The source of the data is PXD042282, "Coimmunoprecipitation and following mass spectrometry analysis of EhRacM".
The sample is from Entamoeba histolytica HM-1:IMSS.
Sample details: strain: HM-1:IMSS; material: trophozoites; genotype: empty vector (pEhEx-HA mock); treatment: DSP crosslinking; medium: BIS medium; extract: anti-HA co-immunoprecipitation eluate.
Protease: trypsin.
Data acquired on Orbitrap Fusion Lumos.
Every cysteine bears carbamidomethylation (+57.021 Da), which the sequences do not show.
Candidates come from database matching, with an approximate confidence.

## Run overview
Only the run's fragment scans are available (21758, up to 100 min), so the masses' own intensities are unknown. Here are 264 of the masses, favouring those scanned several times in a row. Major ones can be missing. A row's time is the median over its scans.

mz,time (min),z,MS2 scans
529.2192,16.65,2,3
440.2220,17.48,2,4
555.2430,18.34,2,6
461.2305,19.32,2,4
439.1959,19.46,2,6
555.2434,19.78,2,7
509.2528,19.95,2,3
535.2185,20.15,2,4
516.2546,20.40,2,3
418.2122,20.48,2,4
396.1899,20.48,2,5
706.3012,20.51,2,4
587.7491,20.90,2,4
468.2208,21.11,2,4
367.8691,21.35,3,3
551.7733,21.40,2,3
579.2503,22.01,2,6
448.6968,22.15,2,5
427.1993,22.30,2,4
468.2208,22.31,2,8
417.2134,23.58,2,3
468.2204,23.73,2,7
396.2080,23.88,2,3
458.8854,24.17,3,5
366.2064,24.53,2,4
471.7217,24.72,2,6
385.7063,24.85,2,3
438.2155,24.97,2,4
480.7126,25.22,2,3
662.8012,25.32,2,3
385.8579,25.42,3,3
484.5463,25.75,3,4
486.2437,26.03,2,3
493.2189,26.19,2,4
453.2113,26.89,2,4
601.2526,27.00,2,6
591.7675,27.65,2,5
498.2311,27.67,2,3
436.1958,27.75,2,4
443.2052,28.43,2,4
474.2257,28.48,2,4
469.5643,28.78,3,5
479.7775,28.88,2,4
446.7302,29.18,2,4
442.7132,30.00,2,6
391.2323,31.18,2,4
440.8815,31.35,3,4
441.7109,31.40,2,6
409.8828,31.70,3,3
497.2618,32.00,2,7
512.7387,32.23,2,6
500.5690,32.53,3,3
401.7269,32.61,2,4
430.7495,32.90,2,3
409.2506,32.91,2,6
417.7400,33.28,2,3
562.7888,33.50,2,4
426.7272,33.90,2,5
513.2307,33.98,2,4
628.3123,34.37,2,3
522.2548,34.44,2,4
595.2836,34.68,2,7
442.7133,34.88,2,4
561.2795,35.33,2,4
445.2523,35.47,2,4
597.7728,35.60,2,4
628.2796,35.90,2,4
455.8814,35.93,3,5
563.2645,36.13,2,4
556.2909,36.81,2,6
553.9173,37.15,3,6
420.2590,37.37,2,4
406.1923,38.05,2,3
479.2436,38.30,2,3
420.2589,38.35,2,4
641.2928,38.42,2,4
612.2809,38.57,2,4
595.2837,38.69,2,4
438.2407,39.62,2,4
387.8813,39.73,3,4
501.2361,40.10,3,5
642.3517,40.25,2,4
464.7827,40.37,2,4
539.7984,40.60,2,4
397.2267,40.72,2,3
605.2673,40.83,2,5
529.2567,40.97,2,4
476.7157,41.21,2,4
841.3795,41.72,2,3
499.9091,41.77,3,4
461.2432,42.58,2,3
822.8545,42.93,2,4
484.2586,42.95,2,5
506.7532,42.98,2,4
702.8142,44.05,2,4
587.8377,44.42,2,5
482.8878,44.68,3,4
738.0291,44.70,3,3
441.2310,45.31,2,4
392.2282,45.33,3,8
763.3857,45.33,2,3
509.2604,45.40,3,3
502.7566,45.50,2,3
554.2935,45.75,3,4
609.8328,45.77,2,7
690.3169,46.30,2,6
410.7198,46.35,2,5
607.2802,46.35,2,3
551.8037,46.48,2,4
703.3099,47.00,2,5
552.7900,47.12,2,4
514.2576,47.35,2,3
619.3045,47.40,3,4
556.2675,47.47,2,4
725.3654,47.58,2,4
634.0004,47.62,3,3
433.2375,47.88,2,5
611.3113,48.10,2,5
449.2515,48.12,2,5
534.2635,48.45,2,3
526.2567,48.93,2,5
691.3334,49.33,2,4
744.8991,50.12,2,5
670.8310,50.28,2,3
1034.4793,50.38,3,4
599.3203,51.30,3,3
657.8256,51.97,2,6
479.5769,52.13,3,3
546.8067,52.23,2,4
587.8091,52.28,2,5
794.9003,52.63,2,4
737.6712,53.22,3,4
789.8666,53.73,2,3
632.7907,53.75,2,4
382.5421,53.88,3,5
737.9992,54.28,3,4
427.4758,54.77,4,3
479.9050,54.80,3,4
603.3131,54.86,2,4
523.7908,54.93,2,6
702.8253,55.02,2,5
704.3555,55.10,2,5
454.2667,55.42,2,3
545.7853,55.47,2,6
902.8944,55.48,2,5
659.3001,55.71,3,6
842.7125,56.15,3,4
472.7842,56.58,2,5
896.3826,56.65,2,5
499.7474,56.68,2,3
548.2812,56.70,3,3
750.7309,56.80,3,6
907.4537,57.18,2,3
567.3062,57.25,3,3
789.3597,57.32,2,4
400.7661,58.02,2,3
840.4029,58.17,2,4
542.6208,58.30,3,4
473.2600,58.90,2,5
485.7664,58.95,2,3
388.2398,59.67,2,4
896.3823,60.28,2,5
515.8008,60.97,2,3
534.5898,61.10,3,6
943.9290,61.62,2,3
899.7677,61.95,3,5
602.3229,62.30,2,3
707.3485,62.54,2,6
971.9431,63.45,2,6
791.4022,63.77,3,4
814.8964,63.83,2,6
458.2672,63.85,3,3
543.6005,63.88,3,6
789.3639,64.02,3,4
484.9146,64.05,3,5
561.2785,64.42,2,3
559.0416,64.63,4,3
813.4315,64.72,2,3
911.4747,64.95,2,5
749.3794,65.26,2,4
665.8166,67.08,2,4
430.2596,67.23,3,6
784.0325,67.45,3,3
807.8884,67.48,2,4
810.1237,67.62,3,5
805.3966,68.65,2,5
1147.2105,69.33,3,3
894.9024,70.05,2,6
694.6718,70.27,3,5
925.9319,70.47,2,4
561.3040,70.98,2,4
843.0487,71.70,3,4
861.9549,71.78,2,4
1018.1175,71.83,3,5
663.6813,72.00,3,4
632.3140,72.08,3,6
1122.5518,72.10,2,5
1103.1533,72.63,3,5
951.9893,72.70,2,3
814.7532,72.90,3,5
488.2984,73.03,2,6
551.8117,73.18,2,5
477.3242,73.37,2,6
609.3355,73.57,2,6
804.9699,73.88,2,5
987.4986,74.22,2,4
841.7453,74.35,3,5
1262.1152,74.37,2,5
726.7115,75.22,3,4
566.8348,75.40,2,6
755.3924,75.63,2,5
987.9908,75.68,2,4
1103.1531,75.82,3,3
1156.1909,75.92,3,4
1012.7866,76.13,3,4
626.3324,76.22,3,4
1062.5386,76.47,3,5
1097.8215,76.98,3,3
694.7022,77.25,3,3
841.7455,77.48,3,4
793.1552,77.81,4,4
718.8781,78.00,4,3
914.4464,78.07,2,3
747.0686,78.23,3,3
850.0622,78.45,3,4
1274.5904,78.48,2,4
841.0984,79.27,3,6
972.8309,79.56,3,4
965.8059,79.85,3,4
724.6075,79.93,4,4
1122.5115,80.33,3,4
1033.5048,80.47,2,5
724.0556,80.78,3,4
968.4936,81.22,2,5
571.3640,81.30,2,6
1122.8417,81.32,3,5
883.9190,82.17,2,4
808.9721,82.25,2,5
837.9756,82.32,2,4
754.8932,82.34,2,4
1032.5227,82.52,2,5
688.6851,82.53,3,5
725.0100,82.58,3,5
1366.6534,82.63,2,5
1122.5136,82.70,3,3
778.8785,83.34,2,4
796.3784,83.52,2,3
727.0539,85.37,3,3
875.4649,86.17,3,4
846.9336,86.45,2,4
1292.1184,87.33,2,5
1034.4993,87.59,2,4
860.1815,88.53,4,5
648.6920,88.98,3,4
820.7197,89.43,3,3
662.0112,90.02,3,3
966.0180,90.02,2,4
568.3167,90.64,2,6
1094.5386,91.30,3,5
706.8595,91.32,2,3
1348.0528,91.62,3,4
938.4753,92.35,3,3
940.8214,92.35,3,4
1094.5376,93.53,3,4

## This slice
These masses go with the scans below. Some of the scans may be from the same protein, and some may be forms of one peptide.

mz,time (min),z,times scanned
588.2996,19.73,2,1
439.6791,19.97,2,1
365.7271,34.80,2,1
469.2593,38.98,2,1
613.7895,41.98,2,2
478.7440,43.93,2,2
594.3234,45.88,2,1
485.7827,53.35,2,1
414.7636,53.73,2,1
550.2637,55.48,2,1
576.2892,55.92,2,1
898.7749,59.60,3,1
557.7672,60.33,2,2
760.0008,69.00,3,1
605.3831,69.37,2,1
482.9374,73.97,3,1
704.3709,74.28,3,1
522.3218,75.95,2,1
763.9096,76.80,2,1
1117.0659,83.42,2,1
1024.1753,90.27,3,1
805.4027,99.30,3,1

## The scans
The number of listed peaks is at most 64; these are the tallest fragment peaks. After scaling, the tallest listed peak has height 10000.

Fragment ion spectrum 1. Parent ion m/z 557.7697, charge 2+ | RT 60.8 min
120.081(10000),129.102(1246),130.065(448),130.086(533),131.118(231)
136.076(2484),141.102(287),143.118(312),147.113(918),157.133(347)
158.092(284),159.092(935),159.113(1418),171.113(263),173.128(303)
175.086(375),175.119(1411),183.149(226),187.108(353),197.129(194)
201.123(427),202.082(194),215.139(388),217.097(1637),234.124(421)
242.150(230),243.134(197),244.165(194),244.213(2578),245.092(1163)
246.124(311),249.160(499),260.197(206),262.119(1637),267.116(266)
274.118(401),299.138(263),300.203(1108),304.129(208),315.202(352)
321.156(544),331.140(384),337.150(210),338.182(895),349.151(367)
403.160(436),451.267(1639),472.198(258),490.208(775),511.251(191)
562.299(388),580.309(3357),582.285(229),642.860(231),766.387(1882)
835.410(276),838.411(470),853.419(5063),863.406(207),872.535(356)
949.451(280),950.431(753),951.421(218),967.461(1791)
Rank 1: FNSWEIYR (almost certain, 99%)
Source protein: Uncharacterized protein (EHI_114350, C4M8N0)
Ion assignments: 120.081 is imm(F), 853.419 is y6, 580.309 is y4, 136.076 is imm(Y), 766.387 is y5, 967.461 is y7, 451.267 is y3, 262.119 is b2, 175.119 is y1, 245.092 is b2-NH3, 159.092 is imm(W), 338.182 is y2, 950.431 is y7-NH3, 321.156 is a3, 403.160 is internal-SWE, 234.124 is a2, 274.118 is internal-SW, 562.299 is y4-H2O, 215.139 is internal-EI-CO, 331.140 is b3-H2O, 349.151 is b3, 246.124 is internal-SW-CO, 158.092 is y1-NH3, 949.451 is y7-H2O, 835.410 is y6-H2O, 243.134 is internal-EI, 202.082 is internal-NS

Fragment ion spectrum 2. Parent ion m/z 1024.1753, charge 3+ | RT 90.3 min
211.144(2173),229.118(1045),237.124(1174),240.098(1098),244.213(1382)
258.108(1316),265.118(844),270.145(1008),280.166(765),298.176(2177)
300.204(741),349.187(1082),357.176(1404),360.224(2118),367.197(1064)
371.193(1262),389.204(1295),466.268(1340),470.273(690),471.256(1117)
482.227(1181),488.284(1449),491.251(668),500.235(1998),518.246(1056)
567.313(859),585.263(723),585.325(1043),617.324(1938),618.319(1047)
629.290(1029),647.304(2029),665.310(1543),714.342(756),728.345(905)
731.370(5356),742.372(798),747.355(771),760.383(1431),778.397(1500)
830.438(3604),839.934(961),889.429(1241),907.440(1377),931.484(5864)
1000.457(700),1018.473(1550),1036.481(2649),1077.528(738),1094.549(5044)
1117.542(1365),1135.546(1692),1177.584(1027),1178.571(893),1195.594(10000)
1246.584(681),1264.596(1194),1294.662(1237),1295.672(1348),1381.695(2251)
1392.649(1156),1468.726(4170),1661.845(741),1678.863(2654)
Rank 1: SSLTEFLEEVEQPISSVTYTVNEQNVK (almost certain, 99%)
Source protein: Autophagy protein 5 (EHI_022880, C4LUK1)
Ion assignments: 1195.594 is y10, 931.484 is y8, 731.370 is y6, 1094.549 is y9, 1468.726 is y13, 830.438 is y7, 1678.863 is y15, 1036.481 is b9, 1381.695 is y12, 298.176 is internal-PIS, 211.144 is internal-PI, 360.224 is y3, 647.304 is b6-H2O, 500.235 is b5-H2O, 617.324 is y5, 1135.546 is b10, 1018.473 is b9-H2O, 665.310 is b6, 778.397 is b7, 488.284 is y4, 760.383 is b7-H2O, 357.176 is internal-VEQ, 907.440 is b8, 1117.542 is b10-H2O, 1295.672 is y11 M+1, 258.108 is internal-EQ, 389.204 is b4, 371.193 is b4-H2O, 889.429 is b8-H2O, 1294.662 is y11, 1264.596 is b11, 237.124 is internal-TY-CO, 1392.649 is b12, 471.256 is y4-NH3, 240.098 is internal-EQ-H2O, 518.246 is b5, 229.118 is internal-EV, 585.325 is internal-PISSVT, 1177.584 is y10-H2O, 270.145 is b3-H2O, 839.934 is y15^2+, 1178.571 is y10-NH3, 265.118 is internal-TY, 280.166 is internal-PIS-H2O, 714.342 is y6-NH3, 1661.845 is y15-NH3, 1077.528 is y9-NH3, 470.273 is y4-H2O, 1246.584 is b11-H2O, 491.251 is internal-LTEF

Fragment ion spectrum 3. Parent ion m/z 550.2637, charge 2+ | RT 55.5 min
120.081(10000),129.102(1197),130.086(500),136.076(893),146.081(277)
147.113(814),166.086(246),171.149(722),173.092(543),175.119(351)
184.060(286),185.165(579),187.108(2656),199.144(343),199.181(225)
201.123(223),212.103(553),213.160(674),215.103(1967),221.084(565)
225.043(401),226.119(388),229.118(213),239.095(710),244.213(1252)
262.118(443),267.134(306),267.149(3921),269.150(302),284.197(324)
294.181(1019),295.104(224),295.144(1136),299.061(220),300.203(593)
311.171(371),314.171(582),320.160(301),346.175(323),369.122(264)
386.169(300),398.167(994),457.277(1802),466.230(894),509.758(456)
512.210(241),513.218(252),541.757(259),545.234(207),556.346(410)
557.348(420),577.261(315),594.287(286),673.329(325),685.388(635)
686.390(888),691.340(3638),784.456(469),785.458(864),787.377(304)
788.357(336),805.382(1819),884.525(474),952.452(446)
Rank 1: FFNPQGDFK (almost certain, 99%)
Source protein: Uncharacterized protein (EHI_114350, C4M8N0)
Ion assignments: 120.081 is imm(F), 267.149 is a2, 691.340 is y6, 805.382 is y7, 129.102 is y1-H2O, 295.144 is b2, 294.181 is y2, 398.167 is internal-PQGD, 466.230 is y4, 147.113 is y1, 212.103 is internal-NP, 130.086 is y1-NH3, 952.452 is y8, 262.118 is internal-FN, 226.119 is internal-PQ, 788.357 is y7-NH3, 673.329 is y6-H2O, 346.175 is y6^2+, 577.261 is y5-NH3, 787.377 is y7-H2O, 594.287 is y5, 545.234 is internal-PQGDF
Probable co-eluting peptide: DVVVEVPNVK (2+), giving 215.103 is b2, 314.171 is b3, 457.277 is y4, 556.346 is y5, 685.388 is y6, 784.456 is y7

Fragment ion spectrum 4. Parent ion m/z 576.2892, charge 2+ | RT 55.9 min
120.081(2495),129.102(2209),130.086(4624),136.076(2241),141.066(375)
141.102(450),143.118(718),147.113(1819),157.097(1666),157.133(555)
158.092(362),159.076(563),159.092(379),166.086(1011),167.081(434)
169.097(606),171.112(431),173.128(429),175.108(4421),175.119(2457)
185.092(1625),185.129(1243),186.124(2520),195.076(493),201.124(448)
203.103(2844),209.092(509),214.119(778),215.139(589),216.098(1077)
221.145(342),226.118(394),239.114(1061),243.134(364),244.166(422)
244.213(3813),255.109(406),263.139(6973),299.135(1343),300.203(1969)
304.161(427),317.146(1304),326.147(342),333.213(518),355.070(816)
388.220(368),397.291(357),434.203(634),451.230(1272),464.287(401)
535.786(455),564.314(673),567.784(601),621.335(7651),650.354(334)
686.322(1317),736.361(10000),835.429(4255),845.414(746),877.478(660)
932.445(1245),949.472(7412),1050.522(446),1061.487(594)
Rank 1: TTNVDGLFER (almost certain, 99%)
Source protein: Uncharacterized protein (EHI_114350, C4M8N0)
Ion assignments: 736.361 is y6, 621.335 is y5, 949.472 is y8, 175.108 is a2, 835.429 is y7, 203.103 is b2, 186.124 is internal-NV-CO, 120.081 is imm(F), 175.119 is y1, 185.092 is b2-H2O, 299.135 is b3-H2O, 317.146 is b3, 451.230 is y3, 932.445 is y8-NH3, 216.098 is internal-TN, 214.119 is internal-NV, 143.118 is internal-GL-CO, 564.314 is y4, 434.203 is y3-NH3, 1050.522 is y9, 171.112 is internal-GL, 304.161 is y2, 158.092 is y1-NH3

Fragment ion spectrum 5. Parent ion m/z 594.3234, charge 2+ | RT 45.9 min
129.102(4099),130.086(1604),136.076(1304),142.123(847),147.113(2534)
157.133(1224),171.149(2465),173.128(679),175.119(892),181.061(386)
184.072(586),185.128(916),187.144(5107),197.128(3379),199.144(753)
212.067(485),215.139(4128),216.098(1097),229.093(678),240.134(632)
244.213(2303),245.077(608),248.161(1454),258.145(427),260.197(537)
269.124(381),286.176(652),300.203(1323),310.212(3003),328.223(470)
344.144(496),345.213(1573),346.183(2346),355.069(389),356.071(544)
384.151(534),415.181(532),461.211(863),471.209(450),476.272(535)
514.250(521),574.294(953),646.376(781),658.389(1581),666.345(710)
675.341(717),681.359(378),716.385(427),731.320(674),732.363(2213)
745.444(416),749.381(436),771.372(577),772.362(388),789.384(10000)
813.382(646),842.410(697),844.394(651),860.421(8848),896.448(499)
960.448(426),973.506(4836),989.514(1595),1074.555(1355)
Rank 1: ITLAGGTIDNGR (almost certain, 99%)
Source protein: Protein phosphatase, putative (EHI_110320, C4LU84)
Ion assignments: 789.384 is y8, 860.421 is y9, 187.144 is a2, 973.506 is y10, 215.139 is b2, 197.128 is b2-H2O, 310.212 is b3-H2O, 346.183 is y3, 732.363 is y7, 1074.555 is y11, 157.133 is internal-LA-CO, 216.098 is internal-GGT, 574.294 is y5, 185.128 is internal-LA, 175.119 is y1, 461.211 is y4, 675.341 is y6, 842.410 is y9-H2O, 286.176 is internal-TLA, 771.372 is y8-H2O, 328.223 is b3, 772.362 is y8-NH3
Probable co-eluting peptide: VVDEVAVVETK (2+), giving 147.113 is y1, 199.144 is b2, 248.161 is y2, 476.272 is y4, 646.376 is y6, 745.444 is y7, 989.514 is y9

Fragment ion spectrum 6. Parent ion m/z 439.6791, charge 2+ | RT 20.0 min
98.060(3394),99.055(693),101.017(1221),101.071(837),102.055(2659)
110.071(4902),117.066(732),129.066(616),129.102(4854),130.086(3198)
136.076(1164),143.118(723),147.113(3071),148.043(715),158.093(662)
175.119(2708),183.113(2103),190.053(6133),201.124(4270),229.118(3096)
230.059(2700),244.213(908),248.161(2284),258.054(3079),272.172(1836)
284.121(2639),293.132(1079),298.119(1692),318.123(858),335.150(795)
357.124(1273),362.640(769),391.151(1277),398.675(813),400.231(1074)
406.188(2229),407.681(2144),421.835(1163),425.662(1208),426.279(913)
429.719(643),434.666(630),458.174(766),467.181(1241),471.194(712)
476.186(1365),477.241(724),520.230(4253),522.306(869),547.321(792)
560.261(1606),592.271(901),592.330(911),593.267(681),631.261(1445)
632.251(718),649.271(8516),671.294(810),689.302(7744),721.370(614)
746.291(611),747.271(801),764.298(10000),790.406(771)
Rank 1: unidentified

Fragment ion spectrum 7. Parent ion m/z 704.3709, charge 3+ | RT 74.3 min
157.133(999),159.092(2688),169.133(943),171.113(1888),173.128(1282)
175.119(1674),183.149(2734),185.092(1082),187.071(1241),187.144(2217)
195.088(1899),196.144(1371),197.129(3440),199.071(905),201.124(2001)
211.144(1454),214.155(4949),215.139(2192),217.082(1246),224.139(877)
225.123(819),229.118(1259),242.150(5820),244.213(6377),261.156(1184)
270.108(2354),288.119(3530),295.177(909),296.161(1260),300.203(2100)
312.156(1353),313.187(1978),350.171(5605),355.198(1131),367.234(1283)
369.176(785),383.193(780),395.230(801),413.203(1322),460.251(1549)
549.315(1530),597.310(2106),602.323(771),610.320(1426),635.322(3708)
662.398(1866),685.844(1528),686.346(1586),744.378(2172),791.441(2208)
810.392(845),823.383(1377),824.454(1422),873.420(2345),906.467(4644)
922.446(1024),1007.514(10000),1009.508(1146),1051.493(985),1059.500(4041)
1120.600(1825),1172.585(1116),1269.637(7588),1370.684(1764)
Rank 1: QLAVESITPLWEFHAQNK (almost certain, 99%)
Source protein: Autophagy protein 5 (EHI_022880, C4LUK1)
Ion assignments: 1269.637 is y10, 242.150 is b2, 214.155 is a2, 1059.500 is y8, 635.322 is y10^2+, 159.092 is imm(W), 873.420 is y7, 744.378 is y6, 597.310 is y5, 313.187 is b3, 1370.684 is y11, 686.346 is y11^2+ M+1, 460.251 is y4, 685.844 is y11^2+, 610.320 is b6-H2O, 824.454 is b8-H2O, 296.161 is b3-NH3, 261.156 is y2, 1172.585 is y9, 295.177 is b3-H2O, 224.139 is b2-H2O, 810.392 is internal-PLWEFH, 225.123 is b2-NH3, 395.230 is b4-NH3

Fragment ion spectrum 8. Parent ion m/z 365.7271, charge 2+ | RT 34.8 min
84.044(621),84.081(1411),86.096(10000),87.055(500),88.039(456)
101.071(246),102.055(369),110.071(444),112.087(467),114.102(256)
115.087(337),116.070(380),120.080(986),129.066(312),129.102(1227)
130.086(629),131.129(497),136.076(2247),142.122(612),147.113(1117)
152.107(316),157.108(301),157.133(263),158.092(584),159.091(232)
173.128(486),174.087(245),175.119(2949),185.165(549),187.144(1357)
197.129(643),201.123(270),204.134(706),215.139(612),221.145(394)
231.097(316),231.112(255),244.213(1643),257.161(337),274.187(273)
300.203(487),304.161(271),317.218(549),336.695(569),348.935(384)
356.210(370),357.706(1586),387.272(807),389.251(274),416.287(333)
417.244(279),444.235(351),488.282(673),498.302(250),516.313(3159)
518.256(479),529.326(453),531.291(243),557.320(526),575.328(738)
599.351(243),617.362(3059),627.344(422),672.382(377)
Rank 1: LTVVNGK (more likely than not, 80%)
Source protein: C2 domain protein, putative (EHI_015290, C4M0W7), if the peptide is right
Ion assignments: 86.096 is imm(L/I), 516.313 is y5, 617.362 is y6, 84.081 is imm(K-NH3), 187.144 is a2, 129.102 is y1-H2O, 147.113 is y1, 204.134 is y2, 197.129 is b2-H2O, 130.086 is y1-NH3, 215.139 is b2, 87.055 is imm(N), 173.128 is internal-TV-CO, 417.244 is y4, 201.123 is internal-TV, 599.351 is y6-H2O

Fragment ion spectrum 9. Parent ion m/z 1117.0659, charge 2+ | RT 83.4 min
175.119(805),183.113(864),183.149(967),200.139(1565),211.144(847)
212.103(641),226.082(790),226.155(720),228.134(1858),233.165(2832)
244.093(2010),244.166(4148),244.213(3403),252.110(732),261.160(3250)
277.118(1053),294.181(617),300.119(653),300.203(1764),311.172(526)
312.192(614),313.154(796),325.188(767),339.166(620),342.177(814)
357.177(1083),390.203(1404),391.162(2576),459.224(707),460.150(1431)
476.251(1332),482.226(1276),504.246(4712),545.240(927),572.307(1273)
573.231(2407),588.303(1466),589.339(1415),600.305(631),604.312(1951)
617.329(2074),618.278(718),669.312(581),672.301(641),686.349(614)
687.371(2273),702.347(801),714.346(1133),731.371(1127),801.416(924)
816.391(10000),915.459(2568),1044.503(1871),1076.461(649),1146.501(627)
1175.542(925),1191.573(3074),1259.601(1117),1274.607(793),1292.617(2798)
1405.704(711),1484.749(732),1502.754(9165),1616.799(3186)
Rank 1: IFENINPLTFEVPDSCIPK (almost certain, 99%)
Source protein: Uncharacterized protein (EHI_114350, C4M8N0)
Ion assignments: 816.391 is y7, 1502.754 is y13, 504.246 is b4, 244.166 is y2, 261.160 is b2, 1616.799 is y14, 1191.573 is y10, 233.165 is a2, 1292.617 is y11, 391.162 is internal-FEN, 915.459 is y8, 573.231 is internal-PDSCI, 687.371 is internal-PLTFEV, 617.329 is b5, 244.093 is internal-EN, 604.312 is y5, 1044.503 is y9, 228.134 is internal-NI, 200.139 is internal-NI-CO, 588.303 is internal-PLTFE, 460.150 is internal-PDSC, 390.203 is b3, 476.251 is a4, 714.346 is b6-NH3, 731.371 is b6, 357.177 is internal-ENI, 277.118 is internal-FE, 183.149 is internal-PL-CO, 211.144 is internal-PL, 342.177 is internal-NIN, 1274.607 is y11-H2O, 226.082 is internal-EN-H2O, 325.188 is internal-INP, 1484.749 is y13-H2O, 226.155 is y2-H2O, 1405.704 is y12, 300.119 is internal-PDS, 212.103 is internal-NP, 600.305 is b5-NH3, 339.166 is internal-ENI-H2O, 294.181 is internal-PLT-H2O, 312.192 is internal-PLT

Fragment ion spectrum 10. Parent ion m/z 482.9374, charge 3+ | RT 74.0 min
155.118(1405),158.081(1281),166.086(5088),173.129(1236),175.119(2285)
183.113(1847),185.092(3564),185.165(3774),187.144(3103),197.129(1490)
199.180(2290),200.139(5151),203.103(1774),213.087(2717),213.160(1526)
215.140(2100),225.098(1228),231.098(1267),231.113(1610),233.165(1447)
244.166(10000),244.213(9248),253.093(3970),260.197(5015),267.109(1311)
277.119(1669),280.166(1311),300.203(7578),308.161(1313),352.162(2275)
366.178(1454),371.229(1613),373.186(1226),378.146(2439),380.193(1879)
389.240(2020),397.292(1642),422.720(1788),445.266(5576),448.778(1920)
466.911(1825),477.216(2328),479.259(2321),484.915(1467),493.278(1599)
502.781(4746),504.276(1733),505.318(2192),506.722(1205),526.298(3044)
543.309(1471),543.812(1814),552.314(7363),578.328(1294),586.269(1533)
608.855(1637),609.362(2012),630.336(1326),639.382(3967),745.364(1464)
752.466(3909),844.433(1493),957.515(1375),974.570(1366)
Rank 1: ETIVDHLLHEIK (almost certain, 99%)
Source protein: Protein kinase domain containing protein (EHI_048230, C4M4B4)
Ion assignments: 552.314 is y9^2+, 445.266 is y7^2+, 260.197 is y2, 502.781 is y8^2+, 639.382 is y5, 752.466 is y6, 526.298 is y4, 213.087 is b2-H2O, 479.259 is internal-DHLL, 352.162 is internal-VDH, 389.240 is y3, 609.362 is y10^2+ M+1, 380.193 is internal-LHE, 543.812 is y9-H2O^2+ M+1, 203.103 is a2, 608.855 is y10^2+, 371.229 is y3-H2O, 493.278 is internal-LLHE, 543.309 is y9-H2O^2+, 366.178 is internal-DHL, 231.098 is b2

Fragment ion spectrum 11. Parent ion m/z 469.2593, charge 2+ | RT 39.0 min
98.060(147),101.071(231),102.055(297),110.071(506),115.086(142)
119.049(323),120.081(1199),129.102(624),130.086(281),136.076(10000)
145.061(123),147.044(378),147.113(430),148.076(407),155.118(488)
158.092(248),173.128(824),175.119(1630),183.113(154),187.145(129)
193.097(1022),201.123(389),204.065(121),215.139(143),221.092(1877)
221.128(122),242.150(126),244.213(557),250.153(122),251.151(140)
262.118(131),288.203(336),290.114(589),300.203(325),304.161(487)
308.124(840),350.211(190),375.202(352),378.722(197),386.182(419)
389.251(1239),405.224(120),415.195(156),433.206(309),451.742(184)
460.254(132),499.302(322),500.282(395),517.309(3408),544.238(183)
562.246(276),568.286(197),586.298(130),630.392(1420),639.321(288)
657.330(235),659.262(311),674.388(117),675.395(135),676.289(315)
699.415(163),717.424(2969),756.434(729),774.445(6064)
Rank 1: YGSIQTIR (almost certain, 99%)
Source protein: Autophagy protein 5 (EHI_022880, C4LUK1)
Ion assignments: 136.076 is imm(Y), 774.445 is y7, 517.309 is y4, 717.424 is y6, 221.092 is b2, 175.119 is y1, 630.392 is y5, 389.251 is y3, 193.097 is a2, 308.124 is b3, 173.128 is internal-SI-CO, 756.434 is y7-H2O, 290.114 is b3-H2O, 500.282 is y4-NH3, 201.123 is internal-SI, 288.203 is y2, 499.302 is y4-H2O, 158.092 is y1-NH3, 101.071 is imm(Q), 378.722 is y7-H2O^2+, 350.211 is y6-H2O^2+, 699.415 is y6-H2O, 183.113 is internal-SI-H2O, 215.139 is internal-TI, 460.254 is precursor-H2O^2+, 187.145 is internal-TI-CO, 242.150 is internal-IQ, 145.061 is internal-GS, 250.153 is y4-H2O^2+
Probable co-eluting peptide: TFHLSAANEEER (3+), giving 304.161 is y2, 386.182 is b3, 433.206 is y3, 562.246 is y4, 586.298 is b5, 676.289 is y5

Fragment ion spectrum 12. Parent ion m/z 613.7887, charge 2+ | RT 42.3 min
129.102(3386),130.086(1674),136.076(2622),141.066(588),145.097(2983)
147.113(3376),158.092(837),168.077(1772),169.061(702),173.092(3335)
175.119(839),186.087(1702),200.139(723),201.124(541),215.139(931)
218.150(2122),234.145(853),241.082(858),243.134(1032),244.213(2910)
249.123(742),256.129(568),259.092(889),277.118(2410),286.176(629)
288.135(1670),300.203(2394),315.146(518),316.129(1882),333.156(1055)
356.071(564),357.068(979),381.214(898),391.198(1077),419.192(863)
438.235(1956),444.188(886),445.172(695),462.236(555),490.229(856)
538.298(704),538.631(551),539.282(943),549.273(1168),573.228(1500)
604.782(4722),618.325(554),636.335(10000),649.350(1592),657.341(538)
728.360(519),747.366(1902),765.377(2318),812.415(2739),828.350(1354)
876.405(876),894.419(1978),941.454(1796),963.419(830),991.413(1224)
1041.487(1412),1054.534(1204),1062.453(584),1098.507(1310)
Rank 1: QGFEEPTGYAK (almost certain, 99%)
Source protein: Uncharacterized protein (EHI_114350, C4M8N0)
Ion assignments: 636.335 is y6, 604.782 is precursor-H2O^2+, 129.102 is y1-H2O, 147.113 is y1, 136.076 is imm(Y), 277.118 is internal-FE, 765.377 is y7, 218.150 is y2, 894.419 is y8, 438.235 is y4, 747.366 is y7-H2O, 316.129 is b3-NH3, 168.077 is b2-H2O, 186.087 is b2, 130.086 is y1-NH3, 573.228 is b5-H2O, 1041.487 is y9, 828.350 is b8-H2O, 1098.507 is y10, 991.413 is b9-H2O, 333.156 is b3, 539.282 is y5, 381.214 is y3, 259.092 is internal-EE, 444.188 is b4-H2O, 876.405 is y8-H2O, 419.192 is internal-PTGY, 241.082 is internal-EE-H2O, 490.229 is internal-PTGYA, 158.092 is a2, 249.123 is internal-FE-CO, 200.139 is y2-H2O, 169.061 is b2-NH3, 445.172 is b4-NH3, 1062.453 is b10-H2O, 256.129 is internal-PTG, 618.325 is y6-H2O, 201.124 is y2-NH3, 315.146 is b3-H2O

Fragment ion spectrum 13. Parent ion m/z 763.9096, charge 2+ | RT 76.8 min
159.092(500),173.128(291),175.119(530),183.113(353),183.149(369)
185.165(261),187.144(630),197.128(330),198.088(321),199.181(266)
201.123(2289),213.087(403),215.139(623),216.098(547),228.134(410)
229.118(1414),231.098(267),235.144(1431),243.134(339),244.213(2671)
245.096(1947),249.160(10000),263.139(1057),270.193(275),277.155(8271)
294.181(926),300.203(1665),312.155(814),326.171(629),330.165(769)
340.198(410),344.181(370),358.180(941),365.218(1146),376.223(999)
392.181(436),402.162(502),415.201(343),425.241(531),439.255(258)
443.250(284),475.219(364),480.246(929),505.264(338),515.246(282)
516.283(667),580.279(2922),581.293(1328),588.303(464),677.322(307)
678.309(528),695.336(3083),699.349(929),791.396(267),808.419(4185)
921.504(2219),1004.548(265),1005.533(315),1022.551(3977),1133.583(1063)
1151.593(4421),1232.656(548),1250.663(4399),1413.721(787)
Rank 1: IYVETLLNTDAFK (almost certain, 99%)
Source protein: Protein phosphatase, putative (EHI_110320, C4LU84)
Ion assignments: 249.160 is a2, 277.155 is b2, 1151.593 is y10, 1250.663 is y11, 808.419 is y7, 1022.551 is y9, 695.336 is y6, 201.123 is internal-VE-CO, 921.504 is y8, 235.144 is internal-YV-CO, 229.118 is internal-VE, 581.293 is y5, 365.218 is y3, 1133.583 is y10-H2O, 263.139 is internal-YV, 376.223 is b3, 480.246 is y4, 294.181 is y2, 312.155 is internal-VET-H2O, 1413.721 is y12, 330.165 is internal-VET, 187.144 is internal-TL-CO, 326.171 is internal-ETL-H2O, 215.139 is internal-TL, 1232.656 is y11-H2O, 216.098 is internal-NT, 678.309 is y6-NH3, 402.162 is internal-NTDA, 588.303 is b5-H2O, 392.181 is internal-YVE, 228.134 is internal-LN, 213.087 is internal-ET-H2O, 344.181 is internal-ETL, 505.264 is b4, 197.128 is internal-TL-H2O, 198.088 is internal-NT-H2O, 1005.533 is y9-NH3, 677.322 is y6-H2O, 443.250 is internal-VETL, 791.396 is y7-NH3, 231.098 is internal-ET, 1004.548 is y9-H2O

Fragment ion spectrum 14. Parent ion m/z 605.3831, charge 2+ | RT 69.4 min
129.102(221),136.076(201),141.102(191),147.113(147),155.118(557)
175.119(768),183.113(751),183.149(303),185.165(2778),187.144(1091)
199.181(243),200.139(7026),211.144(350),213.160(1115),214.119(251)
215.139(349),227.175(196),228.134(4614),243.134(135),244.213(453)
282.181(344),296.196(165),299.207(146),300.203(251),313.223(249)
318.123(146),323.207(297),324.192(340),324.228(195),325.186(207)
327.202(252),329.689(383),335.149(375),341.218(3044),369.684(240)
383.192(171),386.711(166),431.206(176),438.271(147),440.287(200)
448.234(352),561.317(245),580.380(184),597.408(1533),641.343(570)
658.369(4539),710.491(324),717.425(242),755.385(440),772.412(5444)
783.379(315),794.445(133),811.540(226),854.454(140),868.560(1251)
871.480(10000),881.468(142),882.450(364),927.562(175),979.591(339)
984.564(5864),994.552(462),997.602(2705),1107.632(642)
Rank 1: VIEGTIPLIVR (almost certain, 99%)
Source protein: Autophagy protein 5 (EHI_022880, C4LUK1)
Ion assignments: 185.165 is a2, 997.602 is y9, 597.408 is y5, 868.560 is y8, 213.160 is b2, 175.119 is y1, 324.192 is b3-H2O, 979.591 is y9-H2O, 710.491 is y6, 811.540 is y7, 580.380 is y5-NH3, 299.207 is y5^2+
Probable co-eluting peptide: NLIVNPLLCR (2+), giving 228.134 is b2, 335.149 is y2, 341.218 is b3, 440.287 is b4, 448.234 is y3, 561.317 is y4, 658.369 is y5, 772.412 is y6, 871.480 is y7, 984.564 is y8

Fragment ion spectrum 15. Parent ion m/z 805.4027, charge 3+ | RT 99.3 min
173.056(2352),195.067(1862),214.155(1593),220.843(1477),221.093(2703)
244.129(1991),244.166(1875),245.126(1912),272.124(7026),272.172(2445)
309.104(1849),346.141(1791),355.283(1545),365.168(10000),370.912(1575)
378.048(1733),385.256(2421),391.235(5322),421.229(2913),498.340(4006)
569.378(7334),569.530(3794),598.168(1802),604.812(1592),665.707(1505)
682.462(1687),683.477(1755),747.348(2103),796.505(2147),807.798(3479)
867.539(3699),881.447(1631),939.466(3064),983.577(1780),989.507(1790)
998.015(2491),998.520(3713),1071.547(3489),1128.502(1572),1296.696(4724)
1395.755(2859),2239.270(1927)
Rank 1: YGTTIITETIDHVDFSTQPFK selected as M+1 (less likely, 20%); else YHKMELEIGRVYEFSLM(ox)PR (less likely, 10%); else YHKM(ox)ELEIGRVYEFSLMPR (less likely, 10%)
Source protein: Thioredoxin reductase (EHI_155440, C4LW95), if the peptide is right
Ion assignments (best match): 391.235 is y3, 939.466 is y16^2+, 221.093 is b2

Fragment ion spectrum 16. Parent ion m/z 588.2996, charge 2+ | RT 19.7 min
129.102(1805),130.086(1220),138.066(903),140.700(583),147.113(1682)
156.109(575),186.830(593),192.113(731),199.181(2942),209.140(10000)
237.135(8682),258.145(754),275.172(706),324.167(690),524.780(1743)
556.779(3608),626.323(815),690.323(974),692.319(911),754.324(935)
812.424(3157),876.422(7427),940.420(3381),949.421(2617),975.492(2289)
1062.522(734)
Rank 1: IIEQSNTDQK (highly likely, 95%)
Source protein: Protein kinase domain containing protein (EHI_048230, C4M4B4)
Ion assignments: 199.181 is a2, 949.421 is y8, 129.102 is y1-H2O, 147.113 is y1, 130.086 is y1-NH3, 692.319 is y6, 258.145 is y2-NH3, 1062.522 is y9, 275.172 is y2

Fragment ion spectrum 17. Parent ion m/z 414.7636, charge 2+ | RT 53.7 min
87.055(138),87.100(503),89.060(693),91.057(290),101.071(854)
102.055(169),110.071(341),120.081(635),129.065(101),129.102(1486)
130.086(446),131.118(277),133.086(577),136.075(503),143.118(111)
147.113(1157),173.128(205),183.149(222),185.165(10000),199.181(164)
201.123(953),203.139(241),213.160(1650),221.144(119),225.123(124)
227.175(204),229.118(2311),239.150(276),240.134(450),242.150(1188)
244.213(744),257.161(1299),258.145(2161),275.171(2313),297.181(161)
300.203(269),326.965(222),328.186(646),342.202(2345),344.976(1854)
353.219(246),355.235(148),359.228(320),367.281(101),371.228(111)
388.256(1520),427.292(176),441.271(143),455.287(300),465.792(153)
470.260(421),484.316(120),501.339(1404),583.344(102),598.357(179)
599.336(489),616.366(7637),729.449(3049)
Rank 1: VIDLIQK (almost certain, 99%)
Source protein: Protein kinase domain containing protein (EHI_048230, C4M4B4)
Ion assignments: 185.165 is a2, 616.366 is y5, 729.449 is y6, 342.202 is internal-IDL, 275.171 is y2, 229.118 is internal-ID, 258.145 is y2-NH3, 213.160 is b2, 388.256 is y3, 129.102 is y1-H2O, 501.339 is y4, 257.161 is y2-H2O, 242.150 is internal-IQ, 147.113 is y1, 201.123 is internal-ID-CO, 101.071 is imm(Q), 328.186 is b3, 599.336 is y5-NH3, 130.086 is y1-NH3, 470.260 is internal-DLIQ, 455.287 is internal-IDLI, 227.175 is internal-LI, 598.357 is y5-H2O, 199.181 is internal-LI-CO, 355.235 is internal-LIQ, 441.271 is b4, 484.316 is y4-NH3, 371.228 is y3-NH3

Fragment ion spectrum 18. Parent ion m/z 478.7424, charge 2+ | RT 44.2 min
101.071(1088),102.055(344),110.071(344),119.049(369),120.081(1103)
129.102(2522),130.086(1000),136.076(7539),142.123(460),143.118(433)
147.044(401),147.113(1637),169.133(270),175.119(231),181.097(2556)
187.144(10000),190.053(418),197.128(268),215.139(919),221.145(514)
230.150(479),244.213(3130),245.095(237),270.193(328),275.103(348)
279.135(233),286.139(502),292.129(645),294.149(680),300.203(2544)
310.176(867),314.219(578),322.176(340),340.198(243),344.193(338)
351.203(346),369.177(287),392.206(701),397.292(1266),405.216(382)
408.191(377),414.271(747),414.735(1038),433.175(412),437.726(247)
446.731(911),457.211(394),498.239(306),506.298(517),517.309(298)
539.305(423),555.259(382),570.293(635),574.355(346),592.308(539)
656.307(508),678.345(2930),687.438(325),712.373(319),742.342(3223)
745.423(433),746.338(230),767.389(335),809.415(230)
Rank 1: TIGDLM(ox)YK (almost certain, 99%)
Source protein: Protein phosphatase, putative (EHI_110320, C4LU84)
Ion assignments: 187.144 is a2, 136.076 is imm(Y), 742.342 is y6, 678.345 is y6-CH4SO, 129.102 is y1-H2O, 147.113 is y1, 130.086 is y1-NH3, 215.139 is b2, 310.176 is y2, 570.293 is y4, 506.298 is y4-CH4SO, 286.139 is internal-IGD, 433.175 is internal-GDLM(ox), 457.211 is y3, 369.177 is b4-H2O, 197.128 is b2-H2O

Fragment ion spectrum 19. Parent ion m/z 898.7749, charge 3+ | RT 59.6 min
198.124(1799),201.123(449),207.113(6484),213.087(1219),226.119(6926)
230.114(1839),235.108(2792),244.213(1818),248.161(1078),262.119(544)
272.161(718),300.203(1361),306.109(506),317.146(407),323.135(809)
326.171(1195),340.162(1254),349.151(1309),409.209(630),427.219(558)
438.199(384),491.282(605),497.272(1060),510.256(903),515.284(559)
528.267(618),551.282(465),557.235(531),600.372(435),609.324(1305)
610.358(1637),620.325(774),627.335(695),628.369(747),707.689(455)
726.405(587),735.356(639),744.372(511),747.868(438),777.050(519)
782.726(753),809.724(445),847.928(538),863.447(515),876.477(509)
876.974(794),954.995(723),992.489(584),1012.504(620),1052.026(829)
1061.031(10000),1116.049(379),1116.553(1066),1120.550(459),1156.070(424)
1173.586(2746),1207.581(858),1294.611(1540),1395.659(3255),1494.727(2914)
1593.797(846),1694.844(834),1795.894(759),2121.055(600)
Rank 1: SFNPQPDITTVVTSSQEKDEGSVTK (almost certain, 99%)
Source protein: Protein phosphatase, putative (EHI_110320, C4LU84)
Ion assignments: 1061.031 is y20^2+, 226.119 is internal-PQ, 207.113 is a2, 1395.659 is y13, 1494.727 is y14, 235.108 is b2, 1173.586 is y22^2+, 198.124 is internal-PQ-CO, 1294.611 is y12, 349.151 is b3, 340.162 is internal-NPQ, 213.087 is internal-PD, 326.171 is internal-PDI, 248.161 is y2, 1116.553 is y21-NH3^2+, 1207.581 is y11, 1593.797 is y15, 1694.844 is y16, 1052.026 is y20-H2O^2+, 620.325 is y6, 1795.894 is y17, 782.726 is y22^3+, 954.995 is y18^2+, 627.335 is internal-PDITTV, 735.356 is y7, 1012.504 is y19^2+, 528.267 is internal-PDITT, 491.282 is y5, 2121.055 is y20, 992.489 is y9, 427.219 is internal-PDIT, 262.119 is internal-FN, 847.928 is y16^2+, 557.235 is b5-NH3, 863.447 is y8, 551.282 is internal-PQPDI, 1120.550 is y10, 201.123 is internal-TV, 747.868 is y14^2+, 438.199 is internal-PQPD, 1116.049 is y21-H2O^2+

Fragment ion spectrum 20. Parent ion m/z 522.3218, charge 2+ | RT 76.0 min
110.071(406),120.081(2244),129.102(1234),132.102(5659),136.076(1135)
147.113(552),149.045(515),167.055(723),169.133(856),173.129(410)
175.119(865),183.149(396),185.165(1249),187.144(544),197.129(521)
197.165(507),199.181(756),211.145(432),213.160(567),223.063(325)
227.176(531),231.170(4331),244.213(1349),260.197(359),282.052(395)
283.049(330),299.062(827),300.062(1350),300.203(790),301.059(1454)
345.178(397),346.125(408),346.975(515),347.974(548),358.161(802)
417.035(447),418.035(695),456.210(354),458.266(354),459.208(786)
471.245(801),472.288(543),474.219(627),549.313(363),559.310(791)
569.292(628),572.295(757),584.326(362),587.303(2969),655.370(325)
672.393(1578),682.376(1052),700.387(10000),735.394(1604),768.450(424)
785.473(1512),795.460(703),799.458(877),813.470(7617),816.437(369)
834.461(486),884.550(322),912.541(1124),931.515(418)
Rank 1: KTDELLIVI (almost certain, 99%)
Source protein: Autophagy protein 5 (EHI_022880, C4LUK1)
Ion assignments: 700.387 is b6, 813.470 is b7, 132.102 is y1, 231.170 is y2, 587.303 is b5, 672.393 is a6, 785.473 is a7, 912.541 is b8, 682.376 is b6-H2O, 358.161 is internal-DEL, 471.245 is internal-DELL, 559.310 is a5, 459.208 is internal-TDEL, 199.181 is internal-LL-CO, 795.460 is b7-H2O, 569.292 is b5-H2O, 474.219 is b4, 213.160 is y2-H2O, 227.176 is internal-LL, 346.125 is internal-TDE, 345.178 is b3, 456.210 is b4-H2O, 884.550 is a8

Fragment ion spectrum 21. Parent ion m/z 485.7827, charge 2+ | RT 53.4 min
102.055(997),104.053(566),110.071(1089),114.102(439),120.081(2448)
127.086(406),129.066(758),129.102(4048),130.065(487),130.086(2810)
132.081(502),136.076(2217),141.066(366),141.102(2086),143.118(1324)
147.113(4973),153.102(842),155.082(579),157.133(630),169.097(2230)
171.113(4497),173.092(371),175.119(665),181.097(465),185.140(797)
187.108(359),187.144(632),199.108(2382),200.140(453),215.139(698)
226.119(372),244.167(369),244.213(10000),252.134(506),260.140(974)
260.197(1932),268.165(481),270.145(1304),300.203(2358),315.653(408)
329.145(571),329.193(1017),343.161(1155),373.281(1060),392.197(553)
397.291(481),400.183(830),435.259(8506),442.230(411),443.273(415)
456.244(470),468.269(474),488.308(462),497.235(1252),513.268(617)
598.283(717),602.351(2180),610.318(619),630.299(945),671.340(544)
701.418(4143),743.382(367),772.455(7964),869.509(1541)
Rank 1: TPAVNDLLK (almost certain, 99%)
Source protein: Protein phosphatase, putative (EHI_110320, C4LU84)
Ion assignments: 435.259 is y8^2+, 772.455 is y7, 147.113 is y1, 171.113 is a2, 701.418 is y6, 129.102 is y1-H2O, 130.086 is y1-NH3, 199.108 is b2, 169.097 is internal-PA, 602.351 is y5, 141.102 is internal-PA-CO, 260.197 is y2, 869.509 is y8, 270.145 is b3, 497.235 is internal-PAVND, 343.161 is internal-NDL, 373.281 is y3, 400.183 is internal-AVND, 598.283 is b6, 610.318 is internal-PAVNDL, 329.145 is internal-VND, 252.134 is b3-H2O, 268.165 is internal-PAV, 456.244 is internal-NDLL, 181.097 is b2-H2O, 488.308 is y4, 442.230 is internal-VNDL

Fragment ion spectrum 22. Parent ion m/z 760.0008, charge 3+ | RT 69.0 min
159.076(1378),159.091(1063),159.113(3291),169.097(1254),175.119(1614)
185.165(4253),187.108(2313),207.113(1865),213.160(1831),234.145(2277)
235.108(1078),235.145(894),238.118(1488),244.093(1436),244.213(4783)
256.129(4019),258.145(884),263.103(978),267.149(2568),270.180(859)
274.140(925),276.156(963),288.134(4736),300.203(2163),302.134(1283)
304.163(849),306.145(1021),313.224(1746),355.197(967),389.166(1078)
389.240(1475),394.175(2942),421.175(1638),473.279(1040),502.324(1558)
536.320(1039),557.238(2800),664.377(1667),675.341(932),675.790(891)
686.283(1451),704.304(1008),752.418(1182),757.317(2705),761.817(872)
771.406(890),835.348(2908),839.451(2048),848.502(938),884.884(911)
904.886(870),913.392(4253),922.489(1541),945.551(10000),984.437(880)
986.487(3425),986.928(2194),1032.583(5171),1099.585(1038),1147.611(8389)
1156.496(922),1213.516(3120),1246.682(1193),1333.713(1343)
Rank 1: ASFFGVFDGHGGDQVAEYCSK (almost certain, 99%)
Source protein: Protein phosphatase, putative (EHI_110320, C4LU84)
Ion assignments: 288.134 is b3-H2O, 913.392 is y17^2+, 1213.516 is y11, 394.175 is y3, 835.348 is y15^2+, 557.238 is y4, 757.317 is y6, 234.145 is y2, 986.928 is y18^2+, 686.283 is y5, 159.076 is b2, 306.145 is b3, 704.304 is y13^2+, 1156.496 is y10, 884.884 is y16^2+, 675.790 is y12^2+, 984.437 is y8, 761.817 is y14^2+, 904.886 is y17-NH3^2+, 304.163 is internal-FGV
Probable co-eluting peptide: VSSVDSPALQFITR (2+), giving 175.119 is y1, 187.108 is b2, 274.140 is b3, 536.320 is y4, 664.377 is y5, 848.502 is y7, 945.551 is y8, 1032.583 is y9, 1147.611 is y10, 1246.682 is y11, 1333.713 is y12

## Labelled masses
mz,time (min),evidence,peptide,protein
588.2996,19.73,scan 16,IIEQSNTDQK,Protein kinase domain containing protein (C4M4B4)
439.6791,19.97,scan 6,unlabelled,-
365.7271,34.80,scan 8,LTVVNGK (uncertain),"C2 domain protein, putative (C4M0W7), if the peptide is right"
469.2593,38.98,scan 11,YGSIQTIR,Autophagy protein 5 (C4LUK1)
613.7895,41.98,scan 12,QGFEEPTGYAK,Uncharacterized protein (C4M8N0)
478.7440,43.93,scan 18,TIGDLM(ox)YK,"Protein phosphatase, putative (C4LU84)"
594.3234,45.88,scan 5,ITLAGGTIDNGR,"Protein phosphatase, putative (C4LU84)"
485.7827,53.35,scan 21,TPAVNDLLK,"Protein phosphatase, putative (C4LU84)"
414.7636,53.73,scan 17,VIDLIQK,Protein kinase domain containing protein (C4M4B4)
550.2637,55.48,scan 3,FFNPQGDFK,Uncharacterized protein (C4M8N0)
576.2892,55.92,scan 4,TTNVDGLFER,Uncharacterized protein (C4M8N0)
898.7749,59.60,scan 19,SFNPQPDITTVVTSSQEKDEGSVTK,"Protein phosphatase, putative (C4LU84)"
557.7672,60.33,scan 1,FNSWEIYR,Uncharacterized protein (C4M8N0)
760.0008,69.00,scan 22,ASFFGVFDGHGGDQVAEYCSK,"Protein phosphatase, putative (C4LU84)"
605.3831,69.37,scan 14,VIEGTIPLIVR,Autophagy protein 5 (C4LUK1)
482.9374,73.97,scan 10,ETIVDHLLHEIK,Protein kinase domain containing protein (C4M4B4)
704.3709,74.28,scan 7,QLAVESITPLWEFHAQNK,Autophagy protein 5 (C4LUK1)
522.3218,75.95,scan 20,KTDELLIVI,Autophagy protein 5 (C4LUK1)
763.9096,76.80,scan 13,IYVETLLNTDAFK,"Protein phosphatase, putative (C4LU84)"
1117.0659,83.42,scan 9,IFENINPLTFEVPDSCIPK,Uncharacterized protein (C4M8N0)
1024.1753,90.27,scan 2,SSLTEFLEEVEQPISSVTYTVNEQNVK,Autophagy protein 5 (C4LUK1)
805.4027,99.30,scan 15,YGTTIITETIDHVDFSTQPFK selected as M+1 (only a guess),"Thioredoxin reductase (C4LW95), if the peptide is right"

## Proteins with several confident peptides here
- Scans 1, 3, 4, 9 and 12: 5 peptides of Uncharacterized protein (EHI_114350, C4M8N0). These scans cover residues 70-77, 191-201, 450-459, 467-475 and 497-515 of its 627 residues.
- Scans 2, 7, 11, 14 and 20: 5 peptides of Autophagy protein 5 (EHI_022880, C4LUK1). These scans cover residues 18-28, 54-80, 137-162 and 280-288 of its 288 residues.
- Scans 5, 13, 18, 19, 21 and 22: 6 peptides of Protein phosphatase, putative (EHI_110320, C4LU84). These scans cover residues 54-87, 108-116, 188-199, 209-216 and 310-334 of its 334 residues.
- Scans 10, 16 and 17: 3 peptides of Protein kinase domain containing protein (EHI_048230, C4M4B4). These scans cover residues 1197-1213 and 1241-1252 of its 1989 residues.